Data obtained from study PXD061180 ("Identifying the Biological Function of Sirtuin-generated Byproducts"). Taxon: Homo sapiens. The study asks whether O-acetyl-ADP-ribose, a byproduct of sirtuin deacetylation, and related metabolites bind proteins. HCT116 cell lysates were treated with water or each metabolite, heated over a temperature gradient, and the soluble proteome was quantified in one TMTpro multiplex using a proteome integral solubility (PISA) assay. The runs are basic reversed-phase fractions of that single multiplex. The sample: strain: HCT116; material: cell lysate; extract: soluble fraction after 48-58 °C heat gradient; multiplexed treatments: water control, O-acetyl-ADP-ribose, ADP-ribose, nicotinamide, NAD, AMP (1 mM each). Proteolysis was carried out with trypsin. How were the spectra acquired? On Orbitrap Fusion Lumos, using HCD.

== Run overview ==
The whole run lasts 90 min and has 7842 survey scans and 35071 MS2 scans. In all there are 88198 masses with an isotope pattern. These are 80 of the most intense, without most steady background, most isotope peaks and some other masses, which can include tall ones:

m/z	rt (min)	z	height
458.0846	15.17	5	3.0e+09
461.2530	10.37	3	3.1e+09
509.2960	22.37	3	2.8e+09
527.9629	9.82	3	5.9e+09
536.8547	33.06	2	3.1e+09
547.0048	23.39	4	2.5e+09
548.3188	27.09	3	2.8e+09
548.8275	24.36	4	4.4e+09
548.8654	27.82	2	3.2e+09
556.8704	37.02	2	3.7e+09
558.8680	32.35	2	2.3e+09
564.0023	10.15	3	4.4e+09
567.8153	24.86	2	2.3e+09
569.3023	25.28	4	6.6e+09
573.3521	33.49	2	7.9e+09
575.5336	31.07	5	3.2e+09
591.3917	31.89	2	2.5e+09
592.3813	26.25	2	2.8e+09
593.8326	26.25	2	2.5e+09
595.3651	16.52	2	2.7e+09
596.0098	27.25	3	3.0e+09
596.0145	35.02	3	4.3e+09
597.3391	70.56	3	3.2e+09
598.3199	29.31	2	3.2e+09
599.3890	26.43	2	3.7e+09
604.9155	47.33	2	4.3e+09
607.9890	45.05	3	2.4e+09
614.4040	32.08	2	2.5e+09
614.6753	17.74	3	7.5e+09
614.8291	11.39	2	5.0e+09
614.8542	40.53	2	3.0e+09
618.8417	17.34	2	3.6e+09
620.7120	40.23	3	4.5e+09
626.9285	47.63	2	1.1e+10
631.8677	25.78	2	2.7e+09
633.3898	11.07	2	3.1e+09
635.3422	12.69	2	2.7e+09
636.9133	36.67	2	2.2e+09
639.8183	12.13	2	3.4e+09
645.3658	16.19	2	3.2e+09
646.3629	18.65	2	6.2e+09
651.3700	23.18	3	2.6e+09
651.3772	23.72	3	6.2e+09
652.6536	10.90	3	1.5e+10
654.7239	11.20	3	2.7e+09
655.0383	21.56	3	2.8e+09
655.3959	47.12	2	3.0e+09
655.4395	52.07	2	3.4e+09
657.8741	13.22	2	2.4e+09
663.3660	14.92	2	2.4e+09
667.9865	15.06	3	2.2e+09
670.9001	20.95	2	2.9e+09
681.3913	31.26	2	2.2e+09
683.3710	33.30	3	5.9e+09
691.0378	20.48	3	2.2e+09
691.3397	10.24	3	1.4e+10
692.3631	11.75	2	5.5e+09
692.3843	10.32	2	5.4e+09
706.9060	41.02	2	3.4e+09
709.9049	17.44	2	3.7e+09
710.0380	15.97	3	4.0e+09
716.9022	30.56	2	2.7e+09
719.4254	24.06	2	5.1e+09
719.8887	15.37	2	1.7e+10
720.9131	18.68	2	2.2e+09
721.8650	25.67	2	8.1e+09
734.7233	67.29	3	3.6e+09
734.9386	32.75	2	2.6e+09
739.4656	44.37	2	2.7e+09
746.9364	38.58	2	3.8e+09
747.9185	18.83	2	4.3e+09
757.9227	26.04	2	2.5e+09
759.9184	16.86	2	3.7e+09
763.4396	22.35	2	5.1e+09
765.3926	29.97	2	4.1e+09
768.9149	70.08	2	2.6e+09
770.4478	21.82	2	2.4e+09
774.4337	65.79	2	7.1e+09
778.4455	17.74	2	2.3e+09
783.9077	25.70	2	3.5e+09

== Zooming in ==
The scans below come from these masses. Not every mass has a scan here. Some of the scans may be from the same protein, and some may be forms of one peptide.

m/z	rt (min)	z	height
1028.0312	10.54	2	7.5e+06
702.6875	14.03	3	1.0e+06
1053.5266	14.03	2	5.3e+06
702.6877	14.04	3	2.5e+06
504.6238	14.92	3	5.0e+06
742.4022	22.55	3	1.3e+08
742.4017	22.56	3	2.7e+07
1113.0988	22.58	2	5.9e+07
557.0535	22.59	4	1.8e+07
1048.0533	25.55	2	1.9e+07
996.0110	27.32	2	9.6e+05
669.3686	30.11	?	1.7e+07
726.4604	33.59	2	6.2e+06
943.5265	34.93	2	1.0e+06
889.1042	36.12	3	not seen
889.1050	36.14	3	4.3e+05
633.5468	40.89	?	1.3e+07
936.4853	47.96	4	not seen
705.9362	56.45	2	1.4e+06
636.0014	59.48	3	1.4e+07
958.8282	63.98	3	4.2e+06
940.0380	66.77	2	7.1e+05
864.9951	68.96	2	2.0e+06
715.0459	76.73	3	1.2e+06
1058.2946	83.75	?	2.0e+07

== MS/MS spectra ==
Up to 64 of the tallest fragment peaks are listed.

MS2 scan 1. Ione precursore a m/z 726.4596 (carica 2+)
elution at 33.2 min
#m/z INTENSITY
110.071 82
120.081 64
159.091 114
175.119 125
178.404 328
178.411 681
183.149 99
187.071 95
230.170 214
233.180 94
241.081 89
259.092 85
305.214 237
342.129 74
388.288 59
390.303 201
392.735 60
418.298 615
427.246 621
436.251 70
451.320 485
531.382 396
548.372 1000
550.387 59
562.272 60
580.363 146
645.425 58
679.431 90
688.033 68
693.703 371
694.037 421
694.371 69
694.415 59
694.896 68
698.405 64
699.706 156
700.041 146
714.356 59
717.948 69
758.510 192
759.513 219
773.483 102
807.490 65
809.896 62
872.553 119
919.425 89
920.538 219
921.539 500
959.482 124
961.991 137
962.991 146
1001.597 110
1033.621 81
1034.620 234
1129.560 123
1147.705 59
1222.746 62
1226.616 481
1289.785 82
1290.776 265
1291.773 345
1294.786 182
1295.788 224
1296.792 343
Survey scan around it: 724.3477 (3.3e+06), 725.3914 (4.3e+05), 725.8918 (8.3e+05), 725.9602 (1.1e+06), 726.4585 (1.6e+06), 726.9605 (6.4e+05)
Assignment: (+304.21)-ILNQVEK(+304.21) (confidence 0.99)
Source protein: Rap guanine nucleotide exchange factor 2 (RAPGEF2, Q9Y4G8)
Fragment matches: 418.298 b1 | 921.539 y5 | 451.320 y1 | 531.382 b2 | 305.214 intact tag | 1034.620 y6 | 390.303 a1 | 580.363 y2 | 872.553 b5 | 1001.597 b6 | 773.483 b4 | 679.431 y3 | 717.948 prec-NH3^2 | 807.490 y4 | 645.425 b3

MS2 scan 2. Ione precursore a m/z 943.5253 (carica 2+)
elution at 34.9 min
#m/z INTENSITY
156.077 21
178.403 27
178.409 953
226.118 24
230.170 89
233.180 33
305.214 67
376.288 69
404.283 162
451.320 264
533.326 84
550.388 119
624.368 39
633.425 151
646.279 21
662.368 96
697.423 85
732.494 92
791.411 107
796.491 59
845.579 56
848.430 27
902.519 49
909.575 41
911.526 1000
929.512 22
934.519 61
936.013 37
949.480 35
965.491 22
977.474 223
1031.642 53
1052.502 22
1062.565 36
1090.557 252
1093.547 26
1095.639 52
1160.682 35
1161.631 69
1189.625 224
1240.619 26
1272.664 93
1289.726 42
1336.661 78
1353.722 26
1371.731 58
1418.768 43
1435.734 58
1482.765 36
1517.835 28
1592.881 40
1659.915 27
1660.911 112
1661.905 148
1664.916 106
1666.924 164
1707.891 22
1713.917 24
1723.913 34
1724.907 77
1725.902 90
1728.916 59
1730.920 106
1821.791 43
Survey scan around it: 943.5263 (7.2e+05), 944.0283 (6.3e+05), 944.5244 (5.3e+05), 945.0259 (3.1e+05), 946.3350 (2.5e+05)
Assignment: (+304.21)-VEEEGEIVM(+15.99)VK(+304.21) (confidence 0.99)
Source protein: Rap guanine nucleotide exchange factor 2 (RAPGEF2, Q9Y4G8)
Fragment matches: 911.526 prec-CH4SO^2 | 451.320 y1 | 1090.557 b7 | 1189.625 b8 | 977.474 b6 | 404.283 b1 | 633.425 y3-CH4SO | 550.388 y2 | 791.411 b4 | 662.368 b3 | 1272.664 b9-CH4SO | 732.494 y4-CH4SO | 697.423 y3 | 533.326 b2 | 1336.661 b9 | 376.288 a1 | 1161.631 a8 | 305.214 intact tag | 934.519 prec-H2O^2 | 796.491 y4 | 1371.731 b10-CH4SO | 1435.734 b10 | 845.579 y5-CH4SO | 1031.642 y7-CH4SO | 1095.639 y7 | 1418.768 y10-CH4SO | 1289.726 y9-CH4SO | 909.575 y5 | 1482.765 y10 | 1062.565 a7 | 949.480 a6 | 1160.682 y8-CH4SO | 848.430 b5 | 1353.722 y9

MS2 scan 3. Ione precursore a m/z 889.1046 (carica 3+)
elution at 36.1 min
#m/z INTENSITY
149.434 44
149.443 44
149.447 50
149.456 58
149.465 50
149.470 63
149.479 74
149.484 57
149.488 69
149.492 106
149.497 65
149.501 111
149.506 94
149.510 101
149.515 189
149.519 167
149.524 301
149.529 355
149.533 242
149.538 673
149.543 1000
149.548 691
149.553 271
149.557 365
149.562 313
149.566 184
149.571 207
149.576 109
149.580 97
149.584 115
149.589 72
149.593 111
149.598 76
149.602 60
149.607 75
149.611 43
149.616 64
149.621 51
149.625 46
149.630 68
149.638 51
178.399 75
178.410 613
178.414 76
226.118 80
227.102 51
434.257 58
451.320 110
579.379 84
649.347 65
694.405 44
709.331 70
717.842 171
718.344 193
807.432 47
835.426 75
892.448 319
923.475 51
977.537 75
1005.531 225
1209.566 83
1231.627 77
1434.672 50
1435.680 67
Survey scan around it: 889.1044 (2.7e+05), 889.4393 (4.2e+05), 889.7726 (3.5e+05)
Assignment: (+304.21)-EGTGWGLPEPQGNDDNDQK(+304.21) (confidence 0.99)
Source protein: CST complex subunit CTC1 (CTC1, Q2NKJ3)
Fragment matches: 892.448 b6 | 1005.531 b7 | 718.344 y10^2 M+1 | 717.842 y10^2 | 451.320 y1 | 579.379 y2 | 1209.566 y8 | 1231.627 b9 | 977.537 a7 | 835.426 b5 | 709.331 y10-NH3^2 | 1435.680 y10 M+1 | 649.347 b4 | 434.257 b1 | 923.475 y5 | 1434.672 y10 | 807.432 a5 | 694.405 y3

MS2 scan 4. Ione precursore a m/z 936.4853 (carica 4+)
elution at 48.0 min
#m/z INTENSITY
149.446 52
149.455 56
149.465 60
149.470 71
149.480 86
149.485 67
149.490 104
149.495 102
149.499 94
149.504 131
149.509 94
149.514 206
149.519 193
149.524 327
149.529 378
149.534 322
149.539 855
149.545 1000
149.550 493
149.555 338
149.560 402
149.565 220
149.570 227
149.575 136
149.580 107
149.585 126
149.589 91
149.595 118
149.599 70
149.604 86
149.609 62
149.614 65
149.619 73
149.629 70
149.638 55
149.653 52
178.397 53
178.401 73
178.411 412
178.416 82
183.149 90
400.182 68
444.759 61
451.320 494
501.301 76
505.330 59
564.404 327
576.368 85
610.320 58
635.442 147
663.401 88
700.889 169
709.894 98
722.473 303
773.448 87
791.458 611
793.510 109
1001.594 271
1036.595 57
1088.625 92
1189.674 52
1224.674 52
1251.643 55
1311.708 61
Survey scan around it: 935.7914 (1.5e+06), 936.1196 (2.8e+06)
Assignment: (+304.21)-TVASQPISTQTLVEGENDEQSSTDQASAIK(+304.21) (confidence 0.99)
Source protein: E3 ubiquitin-protein ligase UBR4 (UBR4, Q5T4S7)
Fragment matches: 791.458 b5 | 451.320 y1 | 564.404 y2 | 722.473 y4 | 1001.594 b7 | 635.442 y3 | 793.510 y5 | 1088.625 b8 | 663.401 b4 | 773.448 b5-H2O | 576.368 b3 | 1311.708 y10 | 505.330 b2 | 1036.595 y7 | 1224.674 y9 | 1189.674 b9

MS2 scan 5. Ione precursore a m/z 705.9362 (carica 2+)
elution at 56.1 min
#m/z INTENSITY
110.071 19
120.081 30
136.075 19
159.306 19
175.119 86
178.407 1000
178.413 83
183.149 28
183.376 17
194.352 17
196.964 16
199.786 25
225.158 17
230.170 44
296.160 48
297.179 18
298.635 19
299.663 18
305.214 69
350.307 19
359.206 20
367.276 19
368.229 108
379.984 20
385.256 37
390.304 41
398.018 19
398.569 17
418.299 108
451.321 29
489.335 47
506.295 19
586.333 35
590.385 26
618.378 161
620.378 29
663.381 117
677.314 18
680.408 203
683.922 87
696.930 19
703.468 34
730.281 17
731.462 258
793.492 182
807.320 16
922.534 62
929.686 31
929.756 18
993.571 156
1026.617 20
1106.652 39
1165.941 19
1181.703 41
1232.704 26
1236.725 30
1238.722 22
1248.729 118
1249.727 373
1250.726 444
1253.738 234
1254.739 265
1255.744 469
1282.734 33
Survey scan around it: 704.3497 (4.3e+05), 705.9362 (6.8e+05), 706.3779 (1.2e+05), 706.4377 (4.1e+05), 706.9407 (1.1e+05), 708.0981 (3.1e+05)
Assignment: (+304.21)-LAELPPTPLR (confidence 0.99)
Source protein: Neuron navigator 1 (NAV1, Q8NEY1)
Fragment matches: 731.462 b4 | 680.408 y6 | 793.492 y7 | 618.378 b3 | 993.571 y9 | 663.381 y6-NH3 | 418.299 b1 | 368.229 y3-NH3 | 175.119 y1 | 305.214 intact tag | 922.534 y8 | 296.160 int. PPT | 489.335 b2 | 390.304 a1 | 385.256 y3 | 703.468 a4 | 590.385 a3 | 1026.617 b7 | 506.295 int. PPTPL | 696.930 prec-H2O^2

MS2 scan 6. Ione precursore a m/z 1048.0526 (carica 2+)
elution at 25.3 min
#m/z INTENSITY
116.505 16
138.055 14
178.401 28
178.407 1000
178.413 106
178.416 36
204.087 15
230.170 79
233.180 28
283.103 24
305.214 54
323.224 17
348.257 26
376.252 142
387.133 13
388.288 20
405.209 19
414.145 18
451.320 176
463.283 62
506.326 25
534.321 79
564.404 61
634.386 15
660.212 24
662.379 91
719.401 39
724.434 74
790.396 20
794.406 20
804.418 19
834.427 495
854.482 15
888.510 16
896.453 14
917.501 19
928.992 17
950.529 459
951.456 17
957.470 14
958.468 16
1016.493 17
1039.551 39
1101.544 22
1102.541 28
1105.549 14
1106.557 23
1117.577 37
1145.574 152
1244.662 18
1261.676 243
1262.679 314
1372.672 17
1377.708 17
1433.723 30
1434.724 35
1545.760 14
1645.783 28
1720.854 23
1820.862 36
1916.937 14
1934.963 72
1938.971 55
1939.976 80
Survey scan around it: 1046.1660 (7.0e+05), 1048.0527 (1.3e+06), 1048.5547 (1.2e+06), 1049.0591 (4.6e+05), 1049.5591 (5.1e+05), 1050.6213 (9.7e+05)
Assignment: (+304.21)-ASAQGDPDVPEC(+57.02)LK(+304.21) (confidence 0.99)
Source protein: E3 ubiquitin-protein ligase UBR4 (UBR4, Q5T4S7)
Fragment matches: 834.427 b6 | 950.529 y5 | 1262.679 y8 M+1 | 1261.676 y8 | 451.320 y1 | 1145.574 b9 | 376.252 b1 | 662.379 b4 | 534.321 b3 | 724.434 y3 | 463.283 b2 | 564.404 y2 | 305.214 intact tag | 719.401 b5 | 1117.577 a9 | 1434.724 y10 M+1 | 1433.723 y10 | 348.257 a1 | 506.326 a3 | 1244.662 y8-NH3 | 634.386 a4 | 387.133 int. PEC(+57.02)

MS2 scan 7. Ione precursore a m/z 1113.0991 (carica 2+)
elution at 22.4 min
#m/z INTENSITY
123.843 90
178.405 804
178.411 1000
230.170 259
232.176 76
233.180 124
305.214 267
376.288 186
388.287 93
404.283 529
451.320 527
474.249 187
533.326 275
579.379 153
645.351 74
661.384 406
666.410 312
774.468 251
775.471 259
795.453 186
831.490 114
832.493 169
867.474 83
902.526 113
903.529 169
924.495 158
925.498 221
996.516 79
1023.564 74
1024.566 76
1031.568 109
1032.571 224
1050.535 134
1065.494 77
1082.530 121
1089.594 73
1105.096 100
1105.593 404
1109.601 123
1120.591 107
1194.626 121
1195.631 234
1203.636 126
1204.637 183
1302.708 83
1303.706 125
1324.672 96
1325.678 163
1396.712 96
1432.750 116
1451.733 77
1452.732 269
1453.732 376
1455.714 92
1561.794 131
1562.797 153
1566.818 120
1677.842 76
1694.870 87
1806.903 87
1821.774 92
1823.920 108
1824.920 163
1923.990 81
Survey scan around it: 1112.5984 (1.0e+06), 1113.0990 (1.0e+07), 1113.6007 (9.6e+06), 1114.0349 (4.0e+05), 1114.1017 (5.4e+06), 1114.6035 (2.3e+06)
Assignment: (+304.21)-VEQLGAEGNVEESQK(+304.21) (confidence 0.99)
Source protein: Putative RNA-binding protein Luc7-like 2 (LUC7L2, Q9Y383)
Fragment matches: 404.283 b1 | 451.320 y1 | 661.384 b3 | 666.410 y3 | 533.326 b2 | 305.214 intact tag | 774.468 b4 | 376.288 a1 | 795.453 y4 | 924.495 y5 | 579.379 y2 | 1194.626 y8 | 831.490 b5 | 902.526 b6 | 1031.568 b7 | 1451.733 y11 | 1024.566 y6 M+1 | 1023.564 y6

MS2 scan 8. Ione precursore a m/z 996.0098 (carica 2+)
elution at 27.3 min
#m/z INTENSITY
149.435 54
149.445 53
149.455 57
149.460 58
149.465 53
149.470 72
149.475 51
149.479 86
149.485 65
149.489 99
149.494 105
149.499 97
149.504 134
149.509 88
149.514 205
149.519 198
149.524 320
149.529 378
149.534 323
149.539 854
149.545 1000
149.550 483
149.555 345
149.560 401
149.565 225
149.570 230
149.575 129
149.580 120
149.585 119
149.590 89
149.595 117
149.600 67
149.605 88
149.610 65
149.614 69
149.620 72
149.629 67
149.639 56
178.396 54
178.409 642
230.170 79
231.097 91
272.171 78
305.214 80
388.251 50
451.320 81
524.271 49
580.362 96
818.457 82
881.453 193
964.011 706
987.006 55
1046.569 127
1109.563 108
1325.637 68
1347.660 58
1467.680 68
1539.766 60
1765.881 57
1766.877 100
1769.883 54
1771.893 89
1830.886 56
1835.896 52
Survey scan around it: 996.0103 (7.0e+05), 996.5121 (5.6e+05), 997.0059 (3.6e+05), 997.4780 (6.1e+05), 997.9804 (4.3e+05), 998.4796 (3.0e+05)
Assignment: (+304.21)-M(+15.99)LTTDLDGEDEK(+304.21) (confidence 0.70); something unlisted (confidence 0.30)
Source protein: E3 ubiquitin-protein ligase UBR4 (UBR4, Q5T4S7), if the peptide is right
Fragment matches: 964.011 prec-CH4SO^2 | 881.453 y5 | 1046.569 b7-CH4SO | 1109.563 y7 | 580.362 y2 | 818.457 b5-CH4SO | 451.320 y1 | 305.214 intact tag | 1325.637 y9 | 1539.766 y11 | 1347.660 b10-CH4SO | 987.006 prec-H2O^2

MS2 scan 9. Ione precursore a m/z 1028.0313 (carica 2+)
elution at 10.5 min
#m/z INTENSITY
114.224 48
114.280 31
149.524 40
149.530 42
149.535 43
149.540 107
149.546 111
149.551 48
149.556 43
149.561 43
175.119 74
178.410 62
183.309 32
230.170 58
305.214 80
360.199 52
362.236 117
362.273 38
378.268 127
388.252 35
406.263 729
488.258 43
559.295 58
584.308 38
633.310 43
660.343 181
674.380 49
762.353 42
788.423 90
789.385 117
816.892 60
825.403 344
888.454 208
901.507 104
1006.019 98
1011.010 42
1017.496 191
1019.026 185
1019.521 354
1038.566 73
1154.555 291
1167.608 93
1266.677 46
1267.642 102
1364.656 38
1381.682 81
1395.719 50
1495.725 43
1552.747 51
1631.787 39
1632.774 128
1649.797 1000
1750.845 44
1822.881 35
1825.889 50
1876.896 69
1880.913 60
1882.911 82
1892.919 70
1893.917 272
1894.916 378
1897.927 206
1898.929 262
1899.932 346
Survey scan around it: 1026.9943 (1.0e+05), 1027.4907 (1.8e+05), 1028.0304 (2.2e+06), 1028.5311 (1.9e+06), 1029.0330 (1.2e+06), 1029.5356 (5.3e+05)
Assignment: (+304.21)-TPGNNLHEVETAQGQR (confidence 0.99)
Source protein: Probable RNA-binding protein EIF1AD (EIF1AD, Q8N9N8)
Fragment matches: 1649.797 y15 | 406.263 b1 | 1019.521 prec-NH3^2 | 825.403 y15^2 | 1154.555 y10 | 888.454 y8 | 1017.496 y9 | 1019.026 prec-H2O^2 | 660.343 y6 | 1632.774 y15-NH3 | 378.268 a1 | 789.385 y7 | 901.507 b6 | 1267.642 y11 | 1167.608 b8 | 788.423 b5 | 1381.682 y12 | 305.214 intact tag | 175.119 y1 | 1038.566 b7 | 816.892 y15-NH3^2 | 559.295 y5 | 360.199 y3 | 1552.747 y14 | 1395.719 b10 | 674.380 b4 | 1266.677 b9 | 633.310 int. PGNNLH | 488.258 y4 | 1495.725 y13 | 1631.787 y15-H2O | 584.308 b8^2 | 1364.656 y12-NH3

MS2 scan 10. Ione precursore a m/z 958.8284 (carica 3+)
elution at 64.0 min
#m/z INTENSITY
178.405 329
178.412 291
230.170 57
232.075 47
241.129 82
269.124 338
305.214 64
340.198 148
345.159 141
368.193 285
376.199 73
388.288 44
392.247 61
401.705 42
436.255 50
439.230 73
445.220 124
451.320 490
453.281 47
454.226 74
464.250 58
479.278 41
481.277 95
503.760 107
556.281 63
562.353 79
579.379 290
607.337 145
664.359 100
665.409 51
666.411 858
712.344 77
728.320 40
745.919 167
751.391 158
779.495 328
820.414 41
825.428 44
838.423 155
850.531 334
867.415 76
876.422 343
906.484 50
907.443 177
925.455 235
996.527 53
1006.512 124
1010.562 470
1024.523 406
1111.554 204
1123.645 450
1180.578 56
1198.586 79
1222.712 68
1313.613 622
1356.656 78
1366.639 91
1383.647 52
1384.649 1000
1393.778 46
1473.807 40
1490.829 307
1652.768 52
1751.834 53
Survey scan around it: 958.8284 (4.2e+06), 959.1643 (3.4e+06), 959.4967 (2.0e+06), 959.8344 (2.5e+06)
Assignment: (+304.21)-SSQGSSSVSSDAPGNVLC(+57.02)ALSQK(+304.21) (confidence 0.99)
Source protein: Zinc finger and BTB domain-containing protein 21 (ZBTB21, Q9ULJ3)
Fragment matches: 1384.649 b12 | 666.411 y3 | 1313.613 b11 | 451.320 y1 | 1010.562 y6 | 1123.645 y7 | 1024.523 b8 | 269.124 int. PGN | 850.531 y5 | 779.495 y4 | 1490.829 y11 | 579.379 y2 | 368.193 int. PGNV | 925.455 b7 | 1111.554 b9 | 907.443 b7-H2O | 745.919 y11^2 | 751.391 b5 | 838.423 b6 | 607.337 b3 | 345.159 int. LC(+57.02)A | 1006.512 b8-H2O | 664.359 b4 | 481.277 int. PGNVL | 1366.639 b12-H2O | 1198.586 b10 | 562.353 y2-NH3 | 1356.656 a12 | 1222.712 y8 | 305.214 intact tag | 392.247 b1 | 1180.578 b10-H2O | 996.527 a8 | 1751.834 b16 | 1652.768 b15 | 232.075 int. C(+57.02)A | 1393.778 y10 | 820.414 b6-H2O | 479.278 b2 | 1473.807 y11-NH3

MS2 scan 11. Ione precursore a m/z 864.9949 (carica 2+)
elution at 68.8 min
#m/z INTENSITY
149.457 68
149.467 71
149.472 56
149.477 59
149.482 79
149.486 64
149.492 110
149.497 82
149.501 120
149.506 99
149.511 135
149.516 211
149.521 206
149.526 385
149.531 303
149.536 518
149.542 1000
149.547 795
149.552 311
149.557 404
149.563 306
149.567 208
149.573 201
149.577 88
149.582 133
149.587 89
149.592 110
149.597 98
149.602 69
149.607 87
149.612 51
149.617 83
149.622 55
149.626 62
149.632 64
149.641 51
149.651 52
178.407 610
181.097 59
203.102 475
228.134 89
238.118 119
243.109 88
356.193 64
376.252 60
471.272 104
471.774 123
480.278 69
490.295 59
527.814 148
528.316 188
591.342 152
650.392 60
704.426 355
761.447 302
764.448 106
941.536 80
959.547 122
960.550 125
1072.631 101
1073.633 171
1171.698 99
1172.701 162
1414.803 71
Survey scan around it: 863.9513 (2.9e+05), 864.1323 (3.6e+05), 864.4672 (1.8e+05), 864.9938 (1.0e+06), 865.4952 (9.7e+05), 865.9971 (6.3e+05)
Assignment: (+304.21)-ANTLGPTLVQNLPS (confidence 0.99)
Source protein: E3 ubiquitin-protein ligase UBR4 (UBR4, Q5T4S7)
Fragment matches: 203.102 y2 | 704.426 b4 | 761.447 b5 | 591.342 b3 | 960.550 b7 M+1 | 959.547 b7 | 1072.631 b8 | 1171.698 b9 | 941.536 b7-H2O | 376.252 b1 | 490.295 b2

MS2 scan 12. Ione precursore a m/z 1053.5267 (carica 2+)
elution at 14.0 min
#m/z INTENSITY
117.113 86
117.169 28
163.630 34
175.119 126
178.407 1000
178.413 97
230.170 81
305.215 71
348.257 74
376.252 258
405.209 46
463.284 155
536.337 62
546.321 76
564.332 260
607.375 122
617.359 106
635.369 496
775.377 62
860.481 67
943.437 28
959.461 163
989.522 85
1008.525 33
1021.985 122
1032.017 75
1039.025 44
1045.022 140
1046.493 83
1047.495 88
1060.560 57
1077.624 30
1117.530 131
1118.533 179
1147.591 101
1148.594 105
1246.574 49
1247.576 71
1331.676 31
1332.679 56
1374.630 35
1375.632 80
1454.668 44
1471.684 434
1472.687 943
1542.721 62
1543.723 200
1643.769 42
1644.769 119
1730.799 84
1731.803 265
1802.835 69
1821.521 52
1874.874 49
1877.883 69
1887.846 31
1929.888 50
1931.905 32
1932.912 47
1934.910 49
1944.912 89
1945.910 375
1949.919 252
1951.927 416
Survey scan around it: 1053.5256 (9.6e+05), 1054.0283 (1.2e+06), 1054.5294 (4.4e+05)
Assignment: (+304.21)-ASTAPGAEASPSPC(+57.02)ITER (confidence 0.99)
Source protein: ADP-ribosylation factor-like protein 6-interacting protein 4 (ARL6IP4, Q66PJ3)
Fragment matches: 635.369 b4 | 1471.684 y14 | 564.332 b3 | 376.252 b1 | 1118.533 y10 M+1 | 959.461 y8 | 463.284 b2 | 1045.022 prec-NH3^2 | 1117.530 y10 | 175.119 y1 | 607.375 a4 | 617.359 b4-H2O | 1148.594 b10 M+1 | 1147.591 b10 | 1047.495 y9 M+1 | 989.522 b8 | 1730.799 y17 | 1046.493 y9 | 546.321 b3-H2O | 348.257 a1 | 305.215 intact tag | 1247.576 y11 M+1 | 860.481 b7 | 536.337 a3 | 1542.721 y15 | 775.377 y6 | 1060.560 b9 | 1246.574 y11 | 405.209 y3 | 1454.668 y14-NH3 | 1643.769 y16 | 1374.630 y13 | 1331.676 b12

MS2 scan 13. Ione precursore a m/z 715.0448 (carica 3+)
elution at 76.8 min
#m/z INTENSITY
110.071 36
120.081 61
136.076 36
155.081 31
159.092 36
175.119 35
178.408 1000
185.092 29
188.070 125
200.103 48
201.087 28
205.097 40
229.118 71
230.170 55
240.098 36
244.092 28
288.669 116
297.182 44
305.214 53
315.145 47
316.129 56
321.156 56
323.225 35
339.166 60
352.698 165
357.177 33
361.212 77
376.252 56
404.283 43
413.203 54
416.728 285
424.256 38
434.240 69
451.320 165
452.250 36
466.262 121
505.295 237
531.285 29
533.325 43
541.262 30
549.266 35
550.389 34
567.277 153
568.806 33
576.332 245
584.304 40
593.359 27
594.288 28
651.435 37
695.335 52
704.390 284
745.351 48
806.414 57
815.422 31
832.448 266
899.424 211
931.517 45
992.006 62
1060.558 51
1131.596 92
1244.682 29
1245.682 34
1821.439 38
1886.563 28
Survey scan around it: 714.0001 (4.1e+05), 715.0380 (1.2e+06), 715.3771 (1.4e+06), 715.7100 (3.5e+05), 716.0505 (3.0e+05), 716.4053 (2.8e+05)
Assignment: (+304.21)-AEAQQVEALPGPSLDQW (confidence 0.90)
Source protein: ADP-ribosylation factor-like protein 6-interacting protein 4 (ARL6IP4, Q66PJ3)
Fragment matches: 704.390 b4 | 832.448 b5 | 576.332 b3 | 505.295 b2 | 899.424 y8 | 567.277 int. PGPSLD | 1131.596 b8 | 339.166 int. PGPS | 376.252 b1 | 316.129 y2-NH3 | 413.203 int. PSLD | 305.214 intact tag | 1060.558 b7 | 745.351 y6 | 315.145 y2-H2O | 931.517 b6 | 205.097 y1 | 452.250 int. PGPSL | 159.092 immonium W | 1245.682 b9 M+1 | 357.177 int. QVE | 815.422 b5-NH3 | 541.262 int. PSLDQ | 1244.682 b9

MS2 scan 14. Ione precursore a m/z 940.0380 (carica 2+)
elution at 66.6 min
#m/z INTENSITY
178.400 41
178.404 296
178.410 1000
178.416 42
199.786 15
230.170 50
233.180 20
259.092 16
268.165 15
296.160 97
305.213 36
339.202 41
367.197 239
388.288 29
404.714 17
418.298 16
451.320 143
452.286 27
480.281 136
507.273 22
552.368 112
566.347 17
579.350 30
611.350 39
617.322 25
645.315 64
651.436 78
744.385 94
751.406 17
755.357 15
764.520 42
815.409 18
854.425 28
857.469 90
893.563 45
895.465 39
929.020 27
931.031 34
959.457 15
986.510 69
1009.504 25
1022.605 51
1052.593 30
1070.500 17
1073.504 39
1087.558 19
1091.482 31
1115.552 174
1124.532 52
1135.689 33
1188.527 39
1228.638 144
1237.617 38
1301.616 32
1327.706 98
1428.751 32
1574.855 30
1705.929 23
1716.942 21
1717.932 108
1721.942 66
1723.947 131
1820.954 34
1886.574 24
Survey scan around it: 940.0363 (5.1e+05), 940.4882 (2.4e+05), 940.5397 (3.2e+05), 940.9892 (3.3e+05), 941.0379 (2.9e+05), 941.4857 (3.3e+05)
Assignment: (+304.21)-GD(-18.01)GEVLEEIVTK(+304.21) (confidence 0.60); (+304.21)-GDGE(-18.01)VLEEIVTK(+304.21) (confidence 0.30); something unlisted (confidence 0.10)
Source protein: ADP-ribosylation factor-like protein 6-interacting protein 4 (ARL6IP4, Q66PJ3)
Fragment matches, assuming the first: 1115.552 b8 | 1228.638 b9 | 451.320 y1 | 552.368 y2 | 1327.706 b10 | 744.385 b5 | 857.469 b6 | 651.436 y3 | 986.510 b7 | 645.315 b4 | 1022.605 y6 | 893.563 y5 | 764.520 y4 | 305.213 intact tag | 931.031 prec-H2O^2 | 1135.689 y7 | 1428.751 b11 | 617.322 a4 | 1087.558 a8

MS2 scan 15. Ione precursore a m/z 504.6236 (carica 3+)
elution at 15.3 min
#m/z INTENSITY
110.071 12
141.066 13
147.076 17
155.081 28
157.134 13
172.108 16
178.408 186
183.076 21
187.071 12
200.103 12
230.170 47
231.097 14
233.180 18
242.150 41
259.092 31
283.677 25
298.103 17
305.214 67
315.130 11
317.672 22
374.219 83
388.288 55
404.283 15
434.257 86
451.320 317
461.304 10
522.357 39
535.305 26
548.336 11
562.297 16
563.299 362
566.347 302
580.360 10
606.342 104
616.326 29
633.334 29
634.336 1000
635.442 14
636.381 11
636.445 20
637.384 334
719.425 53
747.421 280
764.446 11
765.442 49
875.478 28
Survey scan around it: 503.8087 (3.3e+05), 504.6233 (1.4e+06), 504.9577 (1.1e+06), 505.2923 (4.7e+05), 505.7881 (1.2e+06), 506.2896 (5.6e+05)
Assignment: (+304.21)-EEALQADK(+304.21) (confidence 0.99)
Source protein: E3 ubiquitin-protein ligase UBR4 (UBR4, Q5T4S7)
Fragment matches: 634.336 b3 | 563.299 b2 | 637.384 y3 | 451.320 y1 | 566.347 y2 | 747.421 b4 | 606.342 a3 | 434.257 b1 | 374.219 y4-H2O^2 | 305.214 intact tag | 719.425 a4 | 765.442 y4 | 242.150 int. LQ | 616.326 b3-H2O | 875.478 b5 | 535.305 a2 | 283.677 y2^2 | 172.108 int. QA-CO | 187.071 int. AD | 200.103 int. QA | 548.336 y2-H2O | 315.130 int. QAD

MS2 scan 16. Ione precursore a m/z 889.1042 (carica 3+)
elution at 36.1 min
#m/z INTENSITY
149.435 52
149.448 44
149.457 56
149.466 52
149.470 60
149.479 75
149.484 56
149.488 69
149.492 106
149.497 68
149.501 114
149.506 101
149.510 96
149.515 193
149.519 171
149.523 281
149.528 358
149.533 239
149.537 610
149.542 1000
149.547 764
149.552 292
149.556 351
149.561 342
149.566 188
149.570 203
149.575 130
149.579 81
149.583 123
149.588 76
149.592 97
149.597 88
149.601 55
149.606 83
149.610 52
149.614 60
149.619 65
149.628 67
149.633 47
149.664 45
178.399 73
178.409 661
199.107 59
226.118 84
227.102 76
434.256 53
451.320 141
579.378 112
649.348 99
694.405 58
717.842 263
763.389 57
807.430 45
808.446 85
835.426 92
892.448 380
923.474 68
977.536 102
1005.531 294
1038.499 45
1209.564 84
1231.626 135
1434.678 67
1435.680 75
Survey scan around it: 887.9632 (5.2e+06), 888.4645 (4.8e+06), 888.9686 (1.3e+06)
The same precursor as scan 3 and at about the same time. Shared peaks include scan 3's b9, y1, y2, y3, y5, y8, y10 and y10^2.
Assignment: (+304.21)-EGTGWGLPEPQGNDDNDQK(+304.21) (confidence 0.99)
Source protein: CST complex subunit CTC1 (CTC1, Q2NKJ3)
Fragment matches: 892.448 b6 | 1005.531 b7 | 717.842 y10^2 | 451.320 y1 | 1231.626 b9 | 579.378 y2 | 977.536 a7 | 649.348 b4 | 835.426 b5 | 808.446 y4 | 1209.564 y8 | 1435.680 y10 M+1 | 923.474 y5 | 1434.678 y10 | 694.405 y3 | 434.256 b1 | 807.430 a5 | 1038.499 y6

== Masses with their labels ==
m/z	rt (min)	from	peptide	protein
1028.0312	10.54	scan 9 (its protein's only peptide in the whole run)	(+304.21)-TPGNNLHEVETAQGQR	EIF1AD (rests on one peptide)
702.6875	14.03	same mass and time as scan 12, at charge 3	(+304.21)-ASTAPGAEASPSPC(+57.02)ITER	ARL6IP4
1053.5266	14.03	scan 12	(+304.21)-ASTAPGAEASPSPC(+57.02)ITER	ARL6IP4
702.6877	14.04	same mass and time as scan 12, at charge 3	(+304.21)-ASTAPGAEASPSPC(+57.02)ITER	ARL6IP4
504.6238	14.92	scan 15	(+304.21)-EEALQADK(+304.21)	UBR4
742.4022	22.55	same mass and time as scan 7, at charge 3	(+304.21)-VEQLGAEGNVEESQK(+304.21)	LUC7L2
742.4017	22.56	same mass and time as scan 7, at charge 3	(+304.21)-VEQLGAEGNVEESQK(+304.21)	LUC7L2
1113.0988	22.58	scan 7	(+304.21)-VEQLGAEGNVEESQK(+304.21)	LUC7L2
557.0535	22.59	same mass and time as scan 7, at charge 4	(+304.21)-VEQLGAEGNVEESQK(+304.21)	LUC7L2
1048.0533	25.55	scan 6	(+304.21)-ASAQGDPDVPEC(+57.02)LK(+304.21)	UBR4
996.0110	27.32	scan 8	(+304.21)-M(+15.99)LTTDLDGEDEK(+304.21) (uncertain)	UBR4, if the peptide is right
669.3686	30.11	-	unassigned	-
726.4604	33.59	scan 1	(+304.21)-ILNQVEK(+304.21)	RAPGEF2
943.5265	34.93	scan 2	(+304.21)-VEEEGEIVM(+15.99)VK(+304.21)	RAPGEF2
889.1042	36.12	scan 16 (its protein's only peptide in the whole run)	(+304.21)-EGTGWGLPEPQGNDDNDQK(+304.21)	CTC1 (rests on one peptide)
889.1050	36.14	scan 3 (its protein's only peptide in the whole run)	(+304.21)-EGTGWGLPEPQGNDDNDQK(+304.21)	CTC1 (rests on one peptide)
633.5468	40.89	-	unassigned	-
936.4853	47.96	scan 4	(+304.21)-TVASQPISTQTLVEGENDEQSSTDQASAIK(+304.21)	UBR4
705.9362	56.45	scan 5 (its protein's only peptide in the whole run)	(+304.21)-LAELPPTPLR	NAV1 (rests on one peptide)
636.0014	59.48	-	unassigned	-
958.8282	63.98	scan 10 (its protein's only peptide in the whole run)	(+304.21)-SSQGSSSVSSDAPGNVLC(+57.02)ALSQK(+304.21)	ZBTB21 (rests on one peptide)
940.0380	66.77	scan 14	(+304.21)-GD(-18.01)GEVLEEIVTK(+304.21) (site uncertain)	ARL6IP4
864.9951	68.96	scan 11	(+304.21)-ANTLGPTLVQNLPS	UBR4
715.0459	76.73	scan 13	(+304.21)-AEAQQVEALPGPSLDQW	ARL6IP4
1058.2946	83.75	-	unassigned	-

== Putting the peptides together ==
- Scans 1 and 2: 2 peptides of Rap guanine nucleotide exchange factor 2 (RAPGEF2, Q9Y4G8). These scans cover residues 234-240 and 245-255 of its 1499 residues.
- Scans 4, 6, 11 and 15: 4 peptides of E3 ubiquitin-protein ligase UBR4 (UBR4, Q5T4S7). These scans cover residues 205-234, 768-781, 1211-1224 and 2392-2399 of its 5183 residues. Scan 8 may belong here too.
- Scans 12, 13 and 14: 3 peptides of ADP-ribosylation factor-like protein 6-interacting protein 4 (ARL6IP4, Q66PJ3). These scans cover residues 46-63, 129-145 and 200-211 of its 237 residues.